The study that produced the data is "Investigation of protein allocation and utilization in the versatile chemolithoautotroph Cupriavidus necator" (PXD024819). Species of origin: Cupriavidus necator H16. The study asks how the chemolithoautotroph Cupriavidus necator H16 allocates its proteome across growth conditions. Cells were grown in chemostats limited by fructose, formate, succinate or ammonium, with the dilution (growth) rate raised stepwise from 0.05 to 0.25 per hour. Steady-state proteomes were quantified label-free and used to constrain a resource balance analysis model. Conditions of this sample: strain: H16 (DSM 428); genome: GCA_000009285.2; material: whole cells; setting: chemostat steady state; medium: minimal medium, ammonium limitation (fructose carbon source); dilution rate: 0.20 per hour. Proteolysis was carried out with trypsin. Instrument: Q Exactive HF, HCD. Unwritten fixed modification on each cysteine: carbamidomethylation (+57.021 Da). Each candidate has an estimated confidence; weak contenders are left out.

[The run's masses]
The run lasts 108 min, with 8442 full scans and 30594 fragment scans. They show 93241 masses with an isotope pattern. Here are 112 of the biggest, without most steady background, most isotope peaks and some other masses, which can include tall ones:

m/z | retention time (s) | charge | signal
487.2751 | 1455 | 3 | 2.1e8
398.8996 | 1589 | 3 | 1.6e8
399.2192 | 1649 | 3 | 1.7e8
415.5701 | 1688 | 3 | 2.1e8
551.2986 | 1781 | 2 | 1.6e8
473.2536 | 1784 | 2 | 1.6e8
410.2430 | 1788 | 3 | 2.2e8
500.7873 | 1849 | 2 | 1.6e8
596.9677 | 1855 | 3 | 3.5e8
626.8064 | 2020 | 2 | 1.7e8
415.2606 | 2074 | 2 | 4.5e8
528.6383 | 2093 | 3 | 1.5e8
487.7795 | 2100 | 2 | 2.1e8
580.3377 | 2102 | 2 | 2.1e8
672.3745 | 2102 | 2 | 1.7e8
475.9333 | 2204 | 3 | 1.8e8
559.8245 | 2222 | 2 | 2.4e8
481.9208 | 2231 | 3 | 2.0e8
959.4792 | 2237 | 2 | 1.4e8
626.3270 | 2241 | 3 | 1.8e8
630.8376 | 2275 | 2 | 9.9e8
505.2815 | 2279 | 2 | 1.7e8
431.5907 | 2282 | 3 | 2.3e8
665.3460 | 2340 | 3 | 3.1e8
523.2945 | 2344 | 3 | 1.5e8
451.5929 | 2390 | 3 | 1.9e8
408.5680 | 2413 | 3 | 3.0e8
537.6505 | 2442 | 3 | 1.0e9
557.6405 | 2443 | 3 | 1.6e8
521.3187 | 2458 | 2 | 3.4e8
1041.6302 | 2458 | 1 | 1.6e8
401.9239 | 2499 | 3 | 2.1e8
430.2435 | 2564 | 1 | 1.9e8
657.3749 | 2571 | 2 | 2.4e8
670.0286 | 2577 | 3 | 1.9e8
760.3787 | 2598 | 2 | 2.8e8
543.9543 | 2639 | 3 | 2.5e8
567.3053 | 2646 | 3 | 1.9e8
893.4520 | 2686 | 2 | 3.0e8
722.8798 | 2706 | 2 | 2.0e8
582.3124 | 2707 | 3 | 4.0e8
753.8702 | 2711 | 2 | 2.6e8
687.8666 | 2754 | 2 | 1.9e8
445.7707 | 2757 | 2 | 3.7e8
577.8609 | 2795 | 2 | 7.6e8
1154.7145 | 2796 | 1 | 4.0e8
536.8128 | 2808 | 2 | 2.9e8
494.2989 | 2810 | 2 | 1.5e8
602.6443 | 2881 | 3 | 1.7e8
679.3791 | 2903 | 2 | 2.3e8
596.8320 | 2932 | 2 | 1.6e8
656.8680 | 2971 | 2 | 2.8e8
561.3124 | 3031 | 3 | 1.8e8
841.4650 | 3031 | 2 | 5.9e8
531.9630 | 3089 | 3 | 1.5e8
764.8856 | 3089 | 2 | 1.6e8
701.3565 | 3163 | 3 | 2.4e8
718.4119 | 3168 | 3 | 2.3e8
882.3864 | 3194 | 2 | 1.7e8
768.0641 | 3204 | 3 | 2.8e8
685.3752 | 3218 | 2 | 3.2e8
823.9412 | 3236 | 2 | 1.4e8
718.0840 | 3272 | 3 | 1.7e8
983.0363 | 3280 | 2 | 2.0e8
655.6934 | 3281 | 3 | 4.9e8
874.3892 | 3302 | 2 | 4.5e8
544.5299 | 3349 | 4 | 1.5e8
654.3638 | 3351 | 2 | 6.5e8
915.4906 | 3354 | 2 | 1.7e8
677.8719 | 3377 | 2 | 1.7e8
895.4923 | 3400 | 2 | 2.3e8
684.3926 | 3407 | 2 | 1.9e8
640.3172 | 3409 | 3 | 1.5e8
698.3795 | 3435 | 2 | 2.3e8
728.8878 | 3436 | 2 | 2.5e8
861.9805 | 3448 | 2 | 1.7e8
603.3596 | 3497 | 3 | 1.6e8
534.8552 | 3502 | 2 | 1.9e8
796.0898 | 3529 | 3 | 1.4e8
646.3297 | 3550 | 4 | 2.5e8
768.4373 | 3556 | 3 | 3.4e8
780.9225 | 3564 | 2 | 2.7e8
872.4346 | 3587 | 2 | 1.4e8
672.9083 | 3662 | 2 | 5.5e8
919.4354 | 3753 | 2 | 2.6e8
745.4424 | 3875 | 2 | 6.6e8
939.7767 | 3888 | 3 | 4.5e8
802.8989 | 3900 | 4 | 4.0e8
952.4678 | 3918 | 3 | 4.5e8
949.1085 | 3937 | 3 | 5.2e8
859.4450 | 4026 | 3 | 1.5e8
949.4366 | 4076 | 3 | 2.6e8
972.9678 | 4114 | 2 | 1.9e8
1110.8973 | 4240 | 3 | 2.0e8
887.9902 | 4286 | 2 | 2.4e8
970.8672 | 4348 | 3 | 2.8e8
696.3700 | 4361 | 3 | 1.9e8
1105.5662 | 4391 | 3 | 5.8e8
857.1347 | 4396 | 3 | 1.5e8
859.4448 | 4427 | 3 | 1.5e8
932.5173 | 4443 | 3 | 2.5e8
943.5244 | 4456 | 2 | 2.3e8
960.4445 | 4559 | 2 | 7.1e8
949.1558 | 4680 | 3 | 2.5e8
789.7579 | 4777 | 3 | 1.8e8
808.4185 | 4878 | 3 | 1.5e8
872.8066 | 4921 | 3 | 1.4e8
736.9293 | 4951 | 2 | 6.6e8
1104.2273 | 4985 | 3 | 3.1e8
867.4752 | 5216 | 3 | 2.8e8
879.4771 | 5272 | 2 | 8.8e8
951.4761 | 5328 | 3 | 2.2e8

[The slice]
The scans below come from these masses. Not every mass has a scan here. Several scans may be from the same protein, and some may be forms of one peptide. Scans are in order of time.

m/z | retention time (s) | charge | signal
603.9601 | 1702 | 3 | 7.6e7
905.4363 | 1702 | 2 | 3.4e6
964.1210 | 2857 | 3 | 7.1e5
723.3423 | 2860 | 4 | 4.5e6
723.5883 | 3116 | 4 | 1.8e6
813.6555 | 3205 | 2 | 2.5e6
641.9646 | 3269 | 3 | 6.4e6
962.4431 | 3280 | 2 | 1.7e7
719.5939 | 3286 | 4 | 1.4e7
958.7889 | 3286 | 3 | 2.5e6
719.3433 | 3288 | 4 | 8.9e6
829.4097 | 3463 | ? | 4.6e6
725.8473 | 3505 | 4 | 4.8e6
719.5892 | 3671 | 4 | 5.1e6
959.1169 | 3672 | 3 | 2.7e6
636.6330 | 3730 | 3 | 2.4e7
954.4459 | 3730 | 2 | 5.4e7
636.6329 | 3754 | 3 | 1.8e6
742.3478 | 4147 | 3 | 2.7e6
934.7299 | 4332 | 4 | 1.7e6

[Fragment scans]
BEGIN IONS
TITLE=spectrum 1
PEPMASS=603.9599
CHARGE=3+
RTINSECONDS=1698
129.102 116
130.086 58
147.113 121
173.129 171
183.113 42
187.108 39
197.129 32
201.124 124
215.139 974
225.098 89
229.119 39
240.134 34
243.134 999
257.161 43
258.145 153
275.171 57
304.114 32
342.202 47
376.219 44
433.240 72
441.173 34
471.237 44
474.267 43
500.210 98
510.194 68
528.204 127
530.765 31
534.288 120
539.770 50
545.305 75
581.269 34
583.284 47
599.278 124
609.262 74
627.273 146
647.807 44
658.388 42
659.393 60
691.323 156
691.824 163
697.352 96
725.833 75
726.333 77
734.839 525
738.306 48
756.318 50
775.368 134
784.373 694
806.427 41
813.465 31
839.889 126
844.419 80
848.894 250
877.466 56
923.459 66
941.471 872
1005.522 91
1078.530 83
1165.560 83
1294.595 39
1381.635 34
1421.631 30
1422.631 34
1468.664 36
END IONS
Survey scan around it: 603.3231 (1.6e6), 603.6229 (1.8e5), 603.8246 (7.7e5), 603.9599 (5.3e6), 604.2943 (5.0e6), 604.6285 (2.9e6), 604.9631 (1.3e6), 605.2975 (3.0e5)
Suggested sequence: IEVSSESHPFYTGTQK
Certainty: confident
Peak annotations: 243.134: b2; 215.139: a2; 941.471: y8; 784.373: y14^2+; 734.839: y13^2+; 848.894: y15^2+; 691.824: y12^2+ 13C; 691.323: y12^2+; 258.145: y2-NH3; 775.368: y14-H2O^2+; 839.889: y15-H2O^2+; 201.124: EV-CO internal; 147.113: y1; 534.288: y5; 129.102: y1-H2O; 697.352: y6; 225.098: SH internal; 1078.530: y9; 1165.560: y10; 844.419: y7; 726.333: y13-H2O^2+ 13C; 725.833: y13-H2O^2+; 433.240: y4; 923.459: y8-H2O; 130.086: y1-NH3; 275.171: y2; 539.770: y9^2+; 583.284: y10^2+; 342.202: b3; 471.237: y8^2+; 647.807: y11^2+; 376.219: y3; 257.161: y2-H2O; 187.108: VS internal; 229.119: EV internal; 1294.595: y11; 1468.664: y13; 1381.635: y12; 441.173: SESH internal; 304.114: SSE internal; 530.765: y9-H2O^2+

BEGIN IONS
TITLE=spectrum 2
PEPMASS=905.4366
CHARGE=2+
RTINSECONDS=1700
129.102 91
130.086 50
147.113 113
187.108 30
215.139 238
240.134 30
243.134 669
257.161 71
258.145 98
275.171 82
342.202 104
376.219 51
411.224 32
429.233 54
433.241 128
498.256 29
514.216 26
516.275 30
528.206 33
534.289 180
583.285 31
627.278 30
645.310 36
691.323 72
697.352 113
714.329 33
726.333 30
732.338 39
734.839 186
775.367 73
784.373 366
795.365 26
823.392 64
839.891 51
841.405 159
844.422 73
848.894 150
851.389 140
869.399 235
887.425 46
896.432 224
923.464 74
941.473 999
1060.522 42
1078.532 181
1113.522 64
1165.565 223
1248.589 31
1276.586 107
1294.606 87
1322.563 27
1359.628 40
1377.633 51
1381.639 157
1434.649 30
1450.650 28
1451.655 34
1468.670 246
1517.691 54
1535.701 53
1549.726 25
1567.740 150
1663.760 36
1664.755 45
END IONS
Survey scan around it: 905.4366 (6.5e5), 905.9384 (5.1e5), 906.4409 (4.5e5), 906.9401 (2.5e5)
The same neutral mass as scan 1, at another charge and at about the same time. Recurring here: scan 1's y10^2+, y11, y12, y12^2+, y13, y13^2+, y14^2+ and y15^2+.
Suggested sequence: IEVSSESHPFYTGTQK
Certainty: confident
Peak annotations: 941.473: y8; 243.134: b2; 784.373: y14^2+; 1468.670: y13; 215.139: a2; 869.399: b8; 896.432: p-H2O^2+; 1165.565: y10; 734.839: y13^2+; 1078.532: y9; 534.289: y5; 841.405: a8; 1381.639: y12; 848.894: y15^2+; 1567.740: y14; 851.389: b8-H2O; 433.241: y4; 147.113: y1; 697.352: y6; 1276.586: b11; 342.202: b3; 258.145: y2-NH3; 129.102: y1-H2O; 1294.606: y11; 275.171: y2; 923.464: y8-H2O; 775.367: y14-H2O^2+; 844.422: y7; 691.323: y12^2+; 257.161: y2-H2O; 1113.522: b10; 429.233: b4; 1517.691: b14-H2O; 1535.701: b14; 376.219: y3; 1377.633: b12; 839.891: y15-H2O^2+; 130.086: y1-NH3; 1664.755: b15 13C; 1060.522: y9-H2O; 1359.628: b12-H2O; 732.338: b7; 645.310: b6; 1663.760: b15; 1451.655: y13-NH3; 714.329: b7-H2O; 411.224: b4-H2O; 1248.589: a11; 583.285: y10^2+; 1434.649: b13; 187.108: VS internal; 498.256: b5-H2O; 1450.650: y13-H2O; 1549.726: y14-H2O

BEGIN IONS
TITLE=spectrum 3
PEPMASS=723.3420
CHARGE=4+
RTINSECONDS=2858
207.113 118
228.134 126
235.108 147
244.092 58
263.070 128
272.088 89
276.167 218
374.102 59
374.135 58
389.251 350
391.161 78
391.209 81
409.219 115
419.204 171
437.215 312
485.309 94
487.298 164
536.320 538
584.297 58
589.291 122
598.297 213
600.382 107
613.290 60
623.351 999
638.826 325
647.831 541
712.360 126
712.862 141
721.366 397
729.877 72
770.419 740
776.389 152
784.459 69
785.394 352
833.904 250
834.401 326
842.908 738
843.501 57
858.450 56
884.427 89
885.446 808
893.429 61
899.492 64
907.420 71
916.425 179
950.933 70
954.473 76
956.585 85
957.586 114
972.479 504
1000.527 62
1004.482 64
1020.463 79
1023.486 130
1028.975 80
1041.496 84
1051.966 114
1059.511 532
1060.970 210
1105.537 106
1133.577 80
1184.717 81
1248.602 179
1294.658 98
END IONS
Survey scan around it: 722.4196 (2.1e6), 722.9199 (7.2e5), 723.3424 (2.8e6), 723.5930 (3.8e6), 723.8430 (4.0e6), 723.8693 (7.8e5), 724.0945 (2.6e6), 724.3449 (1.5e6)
Suggested sequence: EGIHPNYREVVFQDM(+15.99)SSDFSFITR
Certainty: confident
Peak annotations: 623.351: y5; 885.446: y7; 770.419: y6; 842.908: b14^2+; 647.831: b11^2+; 536.320: y4; 1059.511: y9; 972.479: y8; 721.366: b12^2+; 785.394: b13^2+; 389.251: y3; 834.401: b14-NH3^2+; 638.826: b11-H2O^2+; 437.215: b4; 833.904: b14-H2O^2+; 276.167: y2; 598.297: b10^2+; 1060.970: b18^2+; 916.425: b15^2+; 419.204: b4-H2O; 776.389: b13-H2O^2+; 235.108: FS internal; 712.862: b12-H2O^2+ 13C; 263.070: DM(+15.99) internal; 712.360: b12-H2O^2+; 589.291: b10-H2O^2+; 207.113: FS-CO internal; 409.219: a4; 1051.966: b18-H2O^2+; 1294.658: b11; 1041.496: y9-H2O; 391.161: FQD internal; 954.473: y8-H2O; 907.420: b15-H2O^2+; 950.933: b16-H2O^2+; 244.092: QD internal

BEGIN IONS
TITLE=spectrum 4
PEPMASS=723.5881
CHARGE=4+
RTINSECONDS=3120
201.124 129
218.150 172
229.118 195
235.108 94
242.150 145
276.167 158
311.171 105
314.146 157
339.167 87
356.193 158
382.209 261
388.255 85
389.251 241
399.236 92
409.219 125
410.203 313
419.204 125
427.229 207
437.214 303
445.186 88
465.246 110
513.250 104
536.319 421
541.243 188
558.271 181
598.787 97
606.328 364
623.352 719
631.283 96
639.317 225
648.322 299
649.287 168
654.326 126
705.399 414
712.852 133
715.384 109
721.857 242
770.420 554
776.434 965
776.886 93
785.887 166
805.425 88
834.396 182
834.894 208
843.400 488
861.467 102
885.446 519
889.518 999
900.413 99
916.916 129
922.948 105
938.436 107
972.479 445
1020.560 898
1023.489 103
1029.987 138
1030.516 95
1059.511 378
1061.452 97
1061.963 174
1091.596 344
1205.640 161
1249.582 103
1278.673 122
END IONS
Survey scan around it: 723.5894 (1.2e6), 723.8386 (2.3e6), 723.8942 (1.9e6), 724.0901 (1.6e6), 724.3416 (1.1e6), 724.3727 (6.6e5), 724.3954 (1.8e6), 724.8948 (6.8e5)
Relative to scan 3, the neutral mass is about 0.98 Da heavier. Recurring here: scan 3's y2, y3, y4, y5, y6, y7, y8 and y9. Shifted by that mass, divided by the ion's charge: that scan's b10^2+ to 598.787, b11^2+ to 648.322, b12^2+ to 721.857, b13^2+ to 785.887, b14^2+ to 843.400.
Suggested sequence: EGIHPN(+0.98)YREVVFQDM(+15.99)SSDFSFITR
Certainty: confident
Peak annotations: 623.352: y5; 770.420: y6; 885.446: y7; 843.400: b14^2+; 972.479: y8; 536.319: y4; 1059.511: y9; 606.328: y5-NH3; 437.214: b4; 648.322: b11^2+; 721.857: b12^2+; 389.251: y3; 639.317: b11-H2O^2+; 834.894: b14-NH3^2+; 229.118: EV internal; 834.396: b14-H2O^2+; 785.887: b13^2+; 276.167: y2; 712.852: b12-H2O^2+; 916.916: b15^2+; 201.124: EV-CO internal; 409.219: a4; 419.204: b4-H2O; 598.787: b10^2+; 631.283: b6-H2O; 235.108: FS internal; 776.886: b13-H2O^2+

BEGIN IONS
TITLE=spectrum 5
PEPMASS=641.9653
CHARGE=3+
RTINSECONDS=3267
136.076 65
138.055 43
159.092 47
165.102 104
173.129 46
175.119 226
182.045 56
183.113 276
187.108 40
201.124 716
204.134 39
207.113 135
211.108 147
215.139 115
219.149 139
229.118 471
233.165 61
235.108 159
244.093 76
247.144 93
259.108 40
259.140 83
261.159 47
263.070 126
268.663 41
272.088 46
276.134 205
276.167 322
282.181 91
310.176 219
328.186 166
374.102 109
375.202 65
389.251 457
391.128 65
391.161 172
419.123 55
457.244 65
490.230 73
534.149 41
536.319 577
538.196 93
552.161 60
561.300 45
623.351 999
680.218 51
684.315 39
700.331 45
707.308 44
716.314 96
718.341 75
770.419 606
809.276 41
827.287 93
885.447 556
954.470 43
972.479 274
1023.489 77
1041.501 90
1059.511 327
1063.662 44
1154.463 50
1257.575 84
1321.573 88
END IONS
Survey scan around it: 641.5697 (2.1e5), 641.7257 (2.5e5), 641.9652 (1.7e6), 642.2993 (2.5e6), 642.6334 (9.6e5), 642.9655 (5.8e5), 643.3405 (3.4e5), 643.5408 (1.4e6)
Against scan 3, this peptide measures about 966.46 Da lighter. Recurring here: that scan's y2, y3, y4, y5, y6, y7, y8 and y9. Moved by the same mass: that scan's b11 to 328.186 (b3 here).
Suggested sequence: EVVFQDM(+15.99)SSDFSFITR
Certainty: confident
Peak annotations: 623.351: y5; 201.124: a2; 770.419: y6; 536.319: y4; 885.447: y7; 229.118: b2; 389.251: y3; 1059.511: y9; 276.167: y2; 972.479: y8; 175.119: y1; 310.176: b3-H2O; 276.134: FQ internal; 391.161: FQD internal; 328.186: b3; 235.108: FS internal; 211.108: b2-H2O; 219.149: VF-CO internal; 207.113: FS-CO internal; 263.070: DM(+15.99) internal; 215.139: IT internal; 716.314: y12-H2O^2+; 247.144: VF internal; 538.196: FQDM(+15.99) internal; 1041.501: y9-H2O; 1321.573: y11; 1257.575: y11-CH4SO; 259.140: y2-NH3; 244.093: QD internal; 718.341: b6; 490.230: VFQD internal; 391.128: QDM(+15.99) internal; 457.244: b4-H2O; 375.202: VFQ internal; 233.165: FI-CO internal; 1154.463: b10; 261.159: FI internal; 700.331: b6-H2O; 954.470: y8-H2O; 268.663: y4^2+

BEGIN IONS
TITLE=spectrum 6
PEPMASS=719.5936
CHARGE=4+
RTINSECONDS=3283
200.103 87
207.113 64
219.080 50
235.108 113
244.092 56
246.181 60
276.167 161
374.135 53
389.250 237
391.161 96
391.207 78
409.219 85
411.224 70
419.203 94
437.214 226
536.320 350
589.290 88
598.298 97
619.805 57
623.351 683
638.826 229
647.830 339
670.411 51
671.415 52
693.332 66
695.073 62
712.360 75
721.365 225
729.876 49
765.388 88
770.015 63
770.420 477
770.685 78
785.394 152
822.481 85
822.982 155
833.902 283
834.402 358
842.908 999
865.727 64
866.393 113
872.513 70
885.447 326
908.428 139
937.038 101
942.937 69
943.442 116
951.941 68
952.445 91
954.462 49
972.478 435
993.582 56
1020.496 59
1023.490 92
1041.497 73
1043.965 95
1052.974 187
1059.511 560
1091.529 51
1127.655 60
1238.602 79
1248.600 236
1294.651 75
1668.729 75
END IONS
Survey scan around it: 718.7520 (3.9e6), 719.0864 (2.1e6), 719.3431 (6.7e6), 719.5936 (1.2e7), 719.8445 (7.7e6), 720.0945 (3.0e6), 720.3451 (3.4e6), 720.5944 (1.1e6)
Suggested sequence: EGIHPNYREVVFQDMSSDFSFITR via the M+1 peak
Certainty: confident
Peak annotations: 842.908: b14^2+; 623.351: y5; 1059.511: y9; 770.420: y6; 972.478: y8; 834.402: b14-NH3^2+; 536.320: y4; 647.830: b11^2+; 885.447: y7; 833.902: b14-H2O^2+; 389.250: y3; 638.826: b11-H2O^2+; 437.214: b4; 721.365: b12^2+; 1052.974: b18^2+; 276.167: y2; 785.394: b13^2+; 908.428: b15^2+; 943.442: b16-H2O^2+ 13C; 235.108: FS internal; 598.298: b10^2+; 391.161: FQD internal; 1043.965: b18-H2O^2+; 419.203: b4-H2O; 1023.490: y17-H2O^2+; 952.445: b16^2+ 13C; 589.290: b10-H2O^2+; 409.219: a4; 1294.651: b11; 712.360: b12-H2O^2+; 1041.497: y9-H2O; 942.937: b16-H2O^2+; 951.941: b16^2+; 207.113: FS-CO internal; 244.092: QD internal; 219.080: MS internal

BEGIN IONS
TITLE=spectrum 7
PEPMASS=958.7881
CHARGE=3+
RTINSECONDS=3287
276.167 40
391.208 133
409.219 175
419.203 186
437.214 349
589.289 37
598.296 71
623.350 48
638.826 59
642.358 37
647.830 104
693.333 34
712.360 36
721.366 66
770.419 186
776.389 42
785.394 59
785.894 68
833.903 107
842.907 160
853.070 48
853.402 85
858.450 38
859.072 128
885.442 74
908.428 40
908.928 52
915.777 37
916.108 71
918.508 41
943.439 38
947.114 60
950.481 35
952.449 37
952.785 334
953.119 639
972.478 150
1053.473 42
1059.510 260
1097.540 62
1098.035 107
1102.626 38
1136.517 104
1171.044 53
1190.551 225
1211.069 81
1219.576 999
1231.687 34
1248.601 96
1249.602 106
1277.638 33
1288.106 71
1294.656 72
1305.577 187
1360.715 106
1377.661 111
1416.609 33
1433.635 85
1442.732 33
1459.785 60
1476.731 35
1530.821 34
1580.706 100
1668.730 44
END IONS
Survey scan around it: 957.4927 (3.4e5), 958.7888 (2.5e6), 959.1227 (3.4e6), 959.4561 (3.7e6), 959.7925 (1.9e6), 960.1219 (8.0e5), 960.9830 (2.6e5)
Relative to scan 3, the neutral mass is about 16.00 Da lighter. The peaks in common include scan 3's b13^2+, b14^2+, y2, y5, y6, y7, y8 and y9. Shifted by that mass, divided by the ion's charge: scan 3's b15^2+ to 908.428.
Suggested sequence: EGIHPNYREVVFQDMSSDFSFITR
Certainty: confident
Peak annotations: 1219.576: y20^2+; 953.119: p-NH3^3+; 437.214: b4; 952.785: p-H2O^3+; 1059.510: y9; 1190.551: y10; 1305.577: y11; 419.203: b4-H2O; 770.419: y6; 409.219: a4; 842.907: b14^2+; 972.478: y8; 859.072: y21^3+; 833.903: b14-H2O^2+; 647.830: b11^2+; 1580.706: y13; 1433.635: y12; 1211.069: y20-NH3^2+; 885.442: y7; 1294.656: b11; 1288.106: y21^2+; 916.108: y23^3+ 13C; 598.296: b10^2+; 785.894: b13^2+ 13C; 721.366: b12^2+; 638.826: b11-H2O^2+; 785.394: b13^2+; 1171.044: y19^2+; 908.928: b15^2+ 13C; 623.350: y5; 776.389: b13-H2O^2+; 908.428: b15^2+; 276.167: y2; 915.777: y23^3+; 589.289: b10-H2O^2+; 712.360: b12-H2O^2+; 1277.638: b11-NH3; 1416.609: y12-NH3

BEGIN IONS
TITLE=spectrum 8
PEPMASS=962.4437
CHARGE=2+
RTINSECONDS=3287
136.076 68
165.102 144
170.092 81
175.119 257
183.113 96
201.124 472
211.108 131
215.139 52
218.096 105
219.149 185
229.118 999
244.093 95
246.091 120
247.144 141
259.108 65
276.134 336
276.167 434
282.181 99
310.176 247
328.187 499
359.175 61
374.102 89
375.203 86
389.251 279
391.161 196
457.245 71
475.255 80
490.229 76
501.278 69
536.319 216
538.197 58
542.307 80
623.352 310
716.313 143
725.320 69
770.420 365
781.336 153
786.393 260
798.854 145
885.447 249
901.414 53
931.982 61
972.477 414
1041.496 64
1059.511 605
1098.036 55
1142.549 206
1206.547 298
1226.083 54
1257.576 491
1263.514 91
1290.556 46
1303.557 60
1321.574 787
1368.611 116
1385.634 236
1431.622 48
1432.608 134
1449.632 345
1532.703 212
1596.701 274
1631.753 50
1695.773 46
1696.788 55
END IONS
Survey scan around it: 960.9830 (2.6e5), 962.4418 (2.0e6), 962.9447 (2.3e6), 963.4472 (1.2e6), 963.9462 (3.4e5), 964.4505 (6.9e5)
Same neutral mass as scan 5, at another charge and at about the same time. Recurring here: scan 5's y3, y4, y5, y6, y7, y8, y9 and y11.
Suggested sequence: EVVFQDM(+15.99)SSDFSFITR
Certainty: confident
Peak annotations: 229.118: b2; 1321.574: y11; 1059.511: y9; 328.187: b3; 1257.576: y11-CH4SO; 201.124: a2; 276.167: y2; 972.477: y8; 770.420: y6; 1449.632: y12; 276.134: FQ internal; 623.352: y5; 1206.547: y10; 389.251: y3; 1596.701: y13; 175.119: y1; 885.447: y7; 310.176: b3-H2O; 1385.634: y12-CH4SO; 536.319: y4; 1532.703: y13-CH4SO; 1142.549: y10-CH4SO; 391.161: FQD internal; 219.149: VF-CO internal; 798.854: y13^2+; 716.313: y12-H2O^2+; 247.144: VF internal; 1432.608: y12-NH3; 211.108: b2-H2O; 244.093: QD internal; 375.203: VFQ internal; 475.255: b4; 490.229: VFQD internal; 457.245: b4-H2O; 725.320: y12^2+; 1041.496: y9-H2O; 1303.557: y11-H2O; 538.197: FQDM(+15.99) internal; 1696.788: y14 13C; 215.139: IT internal; 1431.622: y12-H2O; 1695.773: y14

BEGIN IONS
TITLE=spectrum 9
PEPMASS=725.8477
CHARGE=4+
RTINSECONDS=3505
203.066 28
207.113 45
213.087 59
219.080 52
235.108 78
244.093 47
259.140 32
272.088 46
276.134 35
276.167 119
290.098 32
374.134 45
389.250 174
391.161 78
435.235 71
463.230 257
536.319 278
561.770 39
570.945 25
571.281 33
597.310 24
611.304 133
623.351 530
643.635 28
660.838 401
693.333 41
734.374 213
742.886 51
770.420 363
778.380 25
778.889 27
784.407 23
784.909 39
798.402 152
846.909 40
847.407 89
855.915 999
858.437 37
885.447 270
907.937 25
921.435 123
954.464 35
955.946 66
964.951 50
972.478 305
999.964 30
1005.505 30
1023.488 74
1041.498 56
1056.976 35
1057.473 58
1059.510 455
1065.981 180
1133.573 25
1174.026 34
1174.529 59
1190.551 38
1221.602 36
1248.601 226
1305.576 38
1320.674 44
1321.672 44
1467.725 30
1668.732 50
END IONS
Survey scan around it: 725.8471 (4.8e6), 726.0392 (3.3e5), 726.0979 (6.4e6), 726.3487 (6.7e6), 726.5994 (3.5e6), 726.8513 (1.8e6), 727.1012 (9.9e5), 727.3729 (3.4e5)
Relative to scan 7, this peptide measures about 26.02 Da heavier. The peaks in common include that scan's y2, y5, y6, y7, y8, y9, y10 and y11. Moved by the same mass, divided by the ion's charge: that scan's b4 to 463.230, b10^2+ to 611.304, b11 to 1320.674, b11^2+ to 660.838, b12^2+ to 734.374.
Suggested sequence: (+26.02)-EGIHPNYREVVFQDMSSDFSFITR
Certainty: leaning
Peak annotations: 855.915: b14^2+; 623.351: y5; 1059.510: y9; 660.838: b11^2+; 770.420: y6; 972.478: y8; 536.319: y4; 885.447: y7; 463.230: b4; 734.374: b12^2+; 1065.981: b18^2+; 389.250: y3; 798.402: b13^2+; 611.304: b10^2+; 921.435: b15^2+; 276.167: y2; 847.407: b14-NH3^2+; 235.108: FS internal; 391.161: FQD internal; 1023.488: y17-H2O^2+; 435.235: a4; 955.946: b16-H2O^2+; 213.087: b2; 1174.529: b20-H2O^2+ 13C; 1057.473: b18-NH3^2+; 1041.498: y9-H2O; 219.080: MS internal; 964.951: b16^2+; 244.093: QD internal; 272.088: SSD-H2O internal; 207.113: FS-CO internal; 1321.672: b11 13C; 1320.674: b11; 846.909: b14-H2O^2+; 561.770: b9^2+; 1305.576: y11; 1190.551: y10; 1221.602: b10; 276.134: FQ internal; 1056.976: b18-H2O^2+; 1174.026: b20-H2O^2+; 571.281: b14^3+ 13C; 259.140: y2-NH3; 290.098: SSD internal; 1467.725: b12; 643.635: b16^3+; 203.066: SD internal; 570.945: b14^3+

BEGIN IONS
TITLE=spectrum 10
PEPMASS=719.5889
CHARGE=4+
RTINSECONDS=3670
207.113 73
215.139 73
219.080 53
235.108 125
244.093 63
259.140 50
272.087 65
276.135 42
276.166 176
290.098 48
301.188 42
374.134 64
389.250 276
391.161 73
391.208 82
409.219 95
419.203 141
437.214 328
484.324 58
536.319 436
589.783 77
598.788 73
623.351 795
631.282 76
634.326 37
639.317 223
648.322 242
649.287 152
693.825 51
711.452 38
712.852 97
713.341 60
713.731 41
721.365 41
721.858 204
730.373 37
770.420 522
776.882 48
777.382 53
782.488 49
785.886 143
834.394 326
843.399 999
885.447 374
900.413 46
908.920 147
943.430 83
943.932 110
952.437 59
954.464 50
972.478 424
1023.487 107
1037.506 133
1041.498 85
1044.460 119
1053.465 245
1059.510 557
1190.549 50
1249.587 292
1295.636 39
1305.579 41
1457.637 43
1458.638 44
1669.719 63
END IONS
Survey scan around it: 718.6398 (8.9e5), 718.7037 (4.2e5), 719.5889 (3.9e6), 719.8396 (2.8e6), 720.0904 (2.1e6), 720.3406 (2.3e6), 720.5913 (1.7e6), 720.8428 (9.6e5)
Compared with scan 7, this peptide measures about 0.98 Da heavier. Recurring here: scan 7's y2, y5, y6, y7, y8, y9, y10 and y11. Moved by the same mass, divided by the ion's charge: scan 7's b10^2+ to 598.788, b11 to 1295.636, b11^2+ to 648.322, b12^2+ to 721.858, b13^2+ to 785.886.
Suggested sequence: EGIHPN(+0.98)YREVVFQDMSSDFSFITR
Certainty: confident
Peak annotations: 843.399: b14^2+; 623.351: y5; 1059.510: y9; 770.420: y6; 536.319: y4; 972.478: y8; 885.447: y7; 437.214: b4; 834.394: b14-H2O^2+; 389.250: y3; 1053.465: b18^2+; 648.322: b11^2+; 639.317: b11-H2O^2+; 721.858: b12^2+; 276.166: y2; 908.920: b15^2+; 785.886: b13^2+; 419.203: b4-H2O; 235.108: FS internal; 1044.460: b18-H2O^2+; 943.932: b16-H2O^2+ 13C; 1023.487: y17-H2O^2+; 712.852: b12-H2O^2+; 409.219: a4; 1041.498: y9-H2O; 943.430: b16-H2O^2+; 589.783: b10-H2O^2+; 631.282: b6-H2O; 598.788: b10^2+; 207.113: FS-CO internal; 391.161: FQD internal; 215.139: IT internal; 272.087: SSD-H2O internal; 244.093: QD internal; 713.341: b12-NH3^2+; 952.437: b16^2+; 219.080: MS internal; 777.382: b13-H2O^2+ 13C; 259.140: y2-NH3; 1190.549: y10; 290.098: SSD internal; 776.882: b13-H2O^2+; 900.413: b15-NH3^2+; 276.135: FQ internal; 1305.579: y11; 1295.636: b11

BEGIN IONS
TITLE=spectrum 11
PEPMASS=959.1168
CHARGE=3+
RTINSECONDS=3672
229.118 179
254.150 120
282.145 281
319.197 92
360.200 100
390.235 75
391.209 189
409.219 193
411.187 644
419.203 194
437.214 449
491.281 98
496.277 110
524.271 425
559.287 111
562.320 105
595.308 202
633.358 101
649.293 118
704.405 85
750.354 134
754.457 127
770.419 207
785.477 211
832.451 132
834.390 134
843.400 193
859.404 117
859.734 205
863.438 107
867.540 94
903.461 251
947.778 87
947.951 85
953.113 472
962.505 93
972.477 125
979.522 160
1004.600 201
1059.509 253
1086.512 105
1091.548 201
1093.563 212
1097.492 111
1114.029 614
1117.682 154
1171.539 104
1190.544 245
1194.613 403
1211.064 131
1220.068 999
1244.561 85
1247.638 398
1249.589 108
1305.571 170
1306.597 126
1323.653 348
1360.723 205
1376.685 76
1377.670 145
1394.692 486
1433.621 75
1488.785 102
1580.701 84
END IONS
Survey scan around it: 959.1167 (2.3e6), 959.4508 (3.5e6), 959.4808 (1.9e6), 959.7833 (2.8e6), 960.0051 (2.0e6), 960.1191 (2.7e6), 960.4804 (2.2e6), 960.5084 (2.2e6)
The same neutral mass as scan 10, at another charge and at about the same time. The peaks in common include that scan's b4, b14^2+, y6, y8, y9, y10 and y11.
Suggested sequence: EGIHPN(+0.98)YREVVFQDMSSDFSFITR
Certainty: fairly confident
Peak annotations: 1220.068: y20^2+; 1114.029: y18^2+; 953.113: p-H2O^3+; 437.214: b4; 282.145: b3-H2O; 1059.509: y9; 1190.544: y10; 770.419: y6; 859.734: y21^3+ 13C; 419.203: b4-H2O; 843.400: b14^2+; 409.219: a4; 1305.571: y11; 834.390: b14-H2O^2+; 1211.064: y20-H2O^2+; 972.477: y8; 649.293: b6; 859.404: y21^3+; 1097.492: b9; 1171.539: y19^2+; 1580.701: y13; 1433.621: y12

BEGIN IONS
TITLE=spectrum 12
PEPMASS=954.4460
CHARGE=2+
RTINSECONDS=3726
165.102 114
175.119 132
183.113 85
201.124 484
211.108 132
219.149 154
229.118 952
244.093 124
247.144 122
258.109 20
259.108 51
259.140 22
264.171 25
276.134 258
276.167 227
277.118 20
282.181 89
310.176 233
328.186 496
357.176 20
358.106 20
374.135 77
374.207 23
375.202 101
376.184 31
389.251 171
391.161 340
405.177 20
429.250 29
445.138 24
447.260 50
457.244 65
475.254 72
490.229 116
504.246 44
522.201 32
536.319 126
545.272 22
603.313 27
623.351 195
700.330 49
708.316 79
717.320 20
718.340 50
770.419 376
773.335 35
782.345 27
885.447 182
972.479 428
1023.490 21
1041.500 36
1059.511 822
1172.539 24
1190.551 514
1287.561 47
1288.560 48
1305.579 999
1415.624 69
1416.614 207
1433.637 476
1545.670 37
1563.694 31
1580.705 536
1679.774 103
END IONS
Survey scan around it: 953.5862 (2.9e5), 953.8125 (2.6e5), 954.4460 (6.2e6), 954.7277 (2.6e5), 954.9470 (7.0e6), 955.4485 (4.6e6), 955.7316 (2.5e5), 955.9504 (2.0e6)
Relative to scan 8, the neutral mass is about 16.00 Da lighter. Recurring here: that scan's y2, y3, y4, y5, y6, y7, y8 and y9. Moved by the same mass, divided by the ion's charge: scan 8's y10 to 1190.551, y11 to 1305.579, y12 to 1433.637, y12^2+ to 717.320, y13 to 1580.705.
Suggested sequence: EVVFQDMSSDFSFITR
Certainty: confident
Peak annotations: 1305.579: y11; 229.118: b2; 1059.511: y9; 1580.705: y13; 1190.551: y10; 328.186: b3; 201.124: a2; 1433.637: y12; 972.479: y8; 770.419: y6; 391.161: FQD internal; 276.134: FQ internal; 310.176: b3-H2O; 276.167: y2; 1416.614: y12-NH3; 623.351: y5; 885.447: y7; 389.251: y3; 219.149: VF-CO internal; 211.108: b2-H2O; 175.119: y1; 536.319: y4; 244.093: QD internal; 247.144: VF internal; 490.229: VFQD internal; 1679.774: y14; 375.202: VFQ internal; 708.316: y12-H2O^2+; 475.254: b4; 1415.624: y12-H2O; 457.244: b4-H2O; 447.260: a4; 718.340: b6; 700.330: b6-H2O; 1288.560: y11-NH3; 1287.561: y11-H2O; 1041.500: y9-H2O; 522.201: FQDM internal; 782.345: y13-NH3^2+; 603.313: b5; 1172.539: y10-H2O; 259.140: y2-NH3; 717.320: y12^2+

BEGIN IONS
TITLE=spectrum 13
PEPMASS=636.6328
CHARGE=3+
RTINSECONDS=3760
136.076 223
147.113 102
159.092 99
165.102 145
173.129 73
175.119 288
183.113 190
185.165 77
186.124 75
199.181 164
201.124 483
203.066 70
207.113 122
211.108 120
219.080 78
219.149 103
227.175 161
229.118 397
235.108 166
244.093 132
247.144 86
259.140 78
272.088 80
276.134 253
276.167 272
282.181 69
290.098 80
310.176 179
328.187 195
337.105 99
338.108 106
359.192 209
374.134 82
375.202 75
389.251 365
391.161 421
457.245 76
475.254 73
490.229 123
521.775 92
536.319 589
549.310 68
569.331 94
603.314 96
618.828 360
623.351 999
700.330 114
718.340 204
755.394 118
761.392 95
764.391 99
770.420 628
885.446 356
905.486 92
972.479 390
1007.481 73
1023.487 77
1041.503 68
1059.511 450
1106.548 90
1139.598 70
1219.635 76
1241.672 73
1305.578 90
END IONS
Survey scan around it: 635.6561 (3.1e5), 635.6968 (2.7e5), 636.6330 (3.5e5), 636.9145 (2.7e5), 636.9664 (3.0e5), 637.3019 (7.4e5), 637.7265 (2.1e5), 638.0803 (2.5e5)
The same neutral mass as scan 12, in a different charge state. Recurring here: that scan's y3, y4, y5, y6, y7, y8, y9 and y11.
Suggested sequence: EVVFQDMSSDFSFITR
Certainty: confident
Peak annotations: 623.351: y5; 770.420: y6; 536.319: y4; 201.124: a2; 1059.511: y9; 391.161: FQD internal; 229.118: b2; 972.479: y8; 389.251: y3; 885.446: y7; 175.119: y1; 276.167: y2; 276.134: FQ internal; 718.340: b6; 328.187: b3; 310.176: b3-H2O; 235.108: FS internal; 244.093: QD internal; 490.229: VFQD internal; 207.113: FS-CO internal; 211.108: b2-H2O; 700.330: b6-H2O; 219.149: VF-CO internal; 603.314: b5; 1305.578: y11; 247.144: VF internal; 290.098: SSD internal; 272.088: SSD-H2O internal; 259.140: y2-NH3; 219.080: MS internal; 457.245: b4-H2O; 186.124: y3-H2O^2+; 375.202: VFQ internal; 475.254: b4; 203.066: SD internal; 1041.503: y9-H2O

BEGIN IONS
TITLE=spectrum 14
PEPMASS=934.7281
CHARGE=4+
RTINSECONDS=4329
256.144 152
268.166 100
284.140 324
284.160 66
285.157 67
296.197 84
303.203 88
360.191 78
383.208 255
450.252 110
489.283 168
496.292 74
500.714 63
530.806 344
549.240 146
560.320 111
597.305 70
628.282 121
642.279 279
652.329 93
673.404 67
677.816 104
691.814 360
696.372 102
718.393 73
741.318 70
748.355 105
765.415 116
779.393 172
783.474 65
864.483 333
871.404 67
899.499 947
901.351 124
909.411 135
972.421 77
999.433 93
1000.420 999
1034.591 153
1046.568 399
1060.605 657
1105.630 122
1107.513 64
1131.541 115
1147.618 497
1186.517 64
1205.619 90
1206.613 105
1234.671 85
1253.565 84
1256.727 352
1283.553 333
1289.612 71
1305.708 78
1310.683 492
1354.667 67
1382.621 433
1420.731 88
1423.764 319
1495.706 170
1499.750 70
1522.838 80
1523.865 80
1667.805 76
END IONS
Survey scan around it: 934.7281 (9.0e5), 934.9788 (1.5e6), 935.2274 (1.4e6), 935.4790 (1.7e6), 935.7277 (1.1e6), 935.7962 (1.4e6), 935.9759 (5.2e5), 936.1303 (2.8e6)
Suggested sequence: none found

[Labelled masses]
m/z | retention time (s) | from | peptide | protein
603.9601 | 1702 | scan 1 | IEVSSESHPFYTGTQK | rpmE2
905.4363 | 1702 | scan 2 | IEVSSESHPFYTGTQK | rpmE2
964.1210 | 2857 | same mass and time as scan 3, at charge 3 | EGIHPNYREVVFQDM(+15.99)SSDFSFITR | rpmE2
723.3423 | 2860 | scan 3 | EGIHPNYREVVFQDM(+15.99)SSDFSFITR | rpmE2
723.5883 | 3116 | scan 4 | EGIHPN(+0.98)YREVVFQDM(+15.99)SSDFSFITR | rpmE2
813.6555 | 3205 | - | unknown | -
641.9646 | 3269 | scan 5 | EVVFQDM(+15.99)SSDFSFITR | rpmE2
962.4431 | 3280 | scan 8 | EVVFQDM(+15.99)SSDFSFITR | rpmE2
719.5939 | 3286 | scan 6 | EGIHPNYREVVFQDMSSDFSFITR via the M+1 peak | rpmE2
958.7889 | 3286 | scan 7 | EGIHPNYREVVFQDMSSDFSFITR | rpmE2
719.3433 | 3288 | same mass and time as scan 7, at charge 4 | EGIHPNYREVVFQDMSSDFSFITR | rpmE2
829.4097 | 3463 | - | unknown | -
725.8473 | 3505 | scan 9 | (+26.02)-EGIHPNYREVVFQDMSSDFSFITR (uncertain) | rpmE2, if the peptide is right
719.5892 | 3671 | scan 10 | EGIHPN(+0.98)YREVVFQDMSSDFSFITR | rpmE2
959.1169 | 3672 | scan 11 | EGIHPN(+0.98)YREVVFQDMSSDFSFITR | rpmE2
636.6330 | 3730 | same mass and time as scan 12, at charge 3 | EVVFQDMSSDFSFITR | rpmE2
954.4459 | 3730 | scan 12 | EVVFQDMSSDFSFITR | rpmE2
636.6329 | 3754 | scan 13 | EVVFQDMSSDFSFITR | rpmE2
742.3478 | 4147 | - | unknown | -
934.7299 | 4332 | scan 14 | unknown | -

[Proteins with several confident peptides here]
- Scans 1, 2, 3, 4, 5, 6, 7, 8, 10, 11, 12 and 13: 3 peptides of Large ribosomal subunit protein bL31B (rpmE2, Q0K929). These scans cover residues 3-26 and 47-62 of its 86 residues. Scan 9 may belong here too.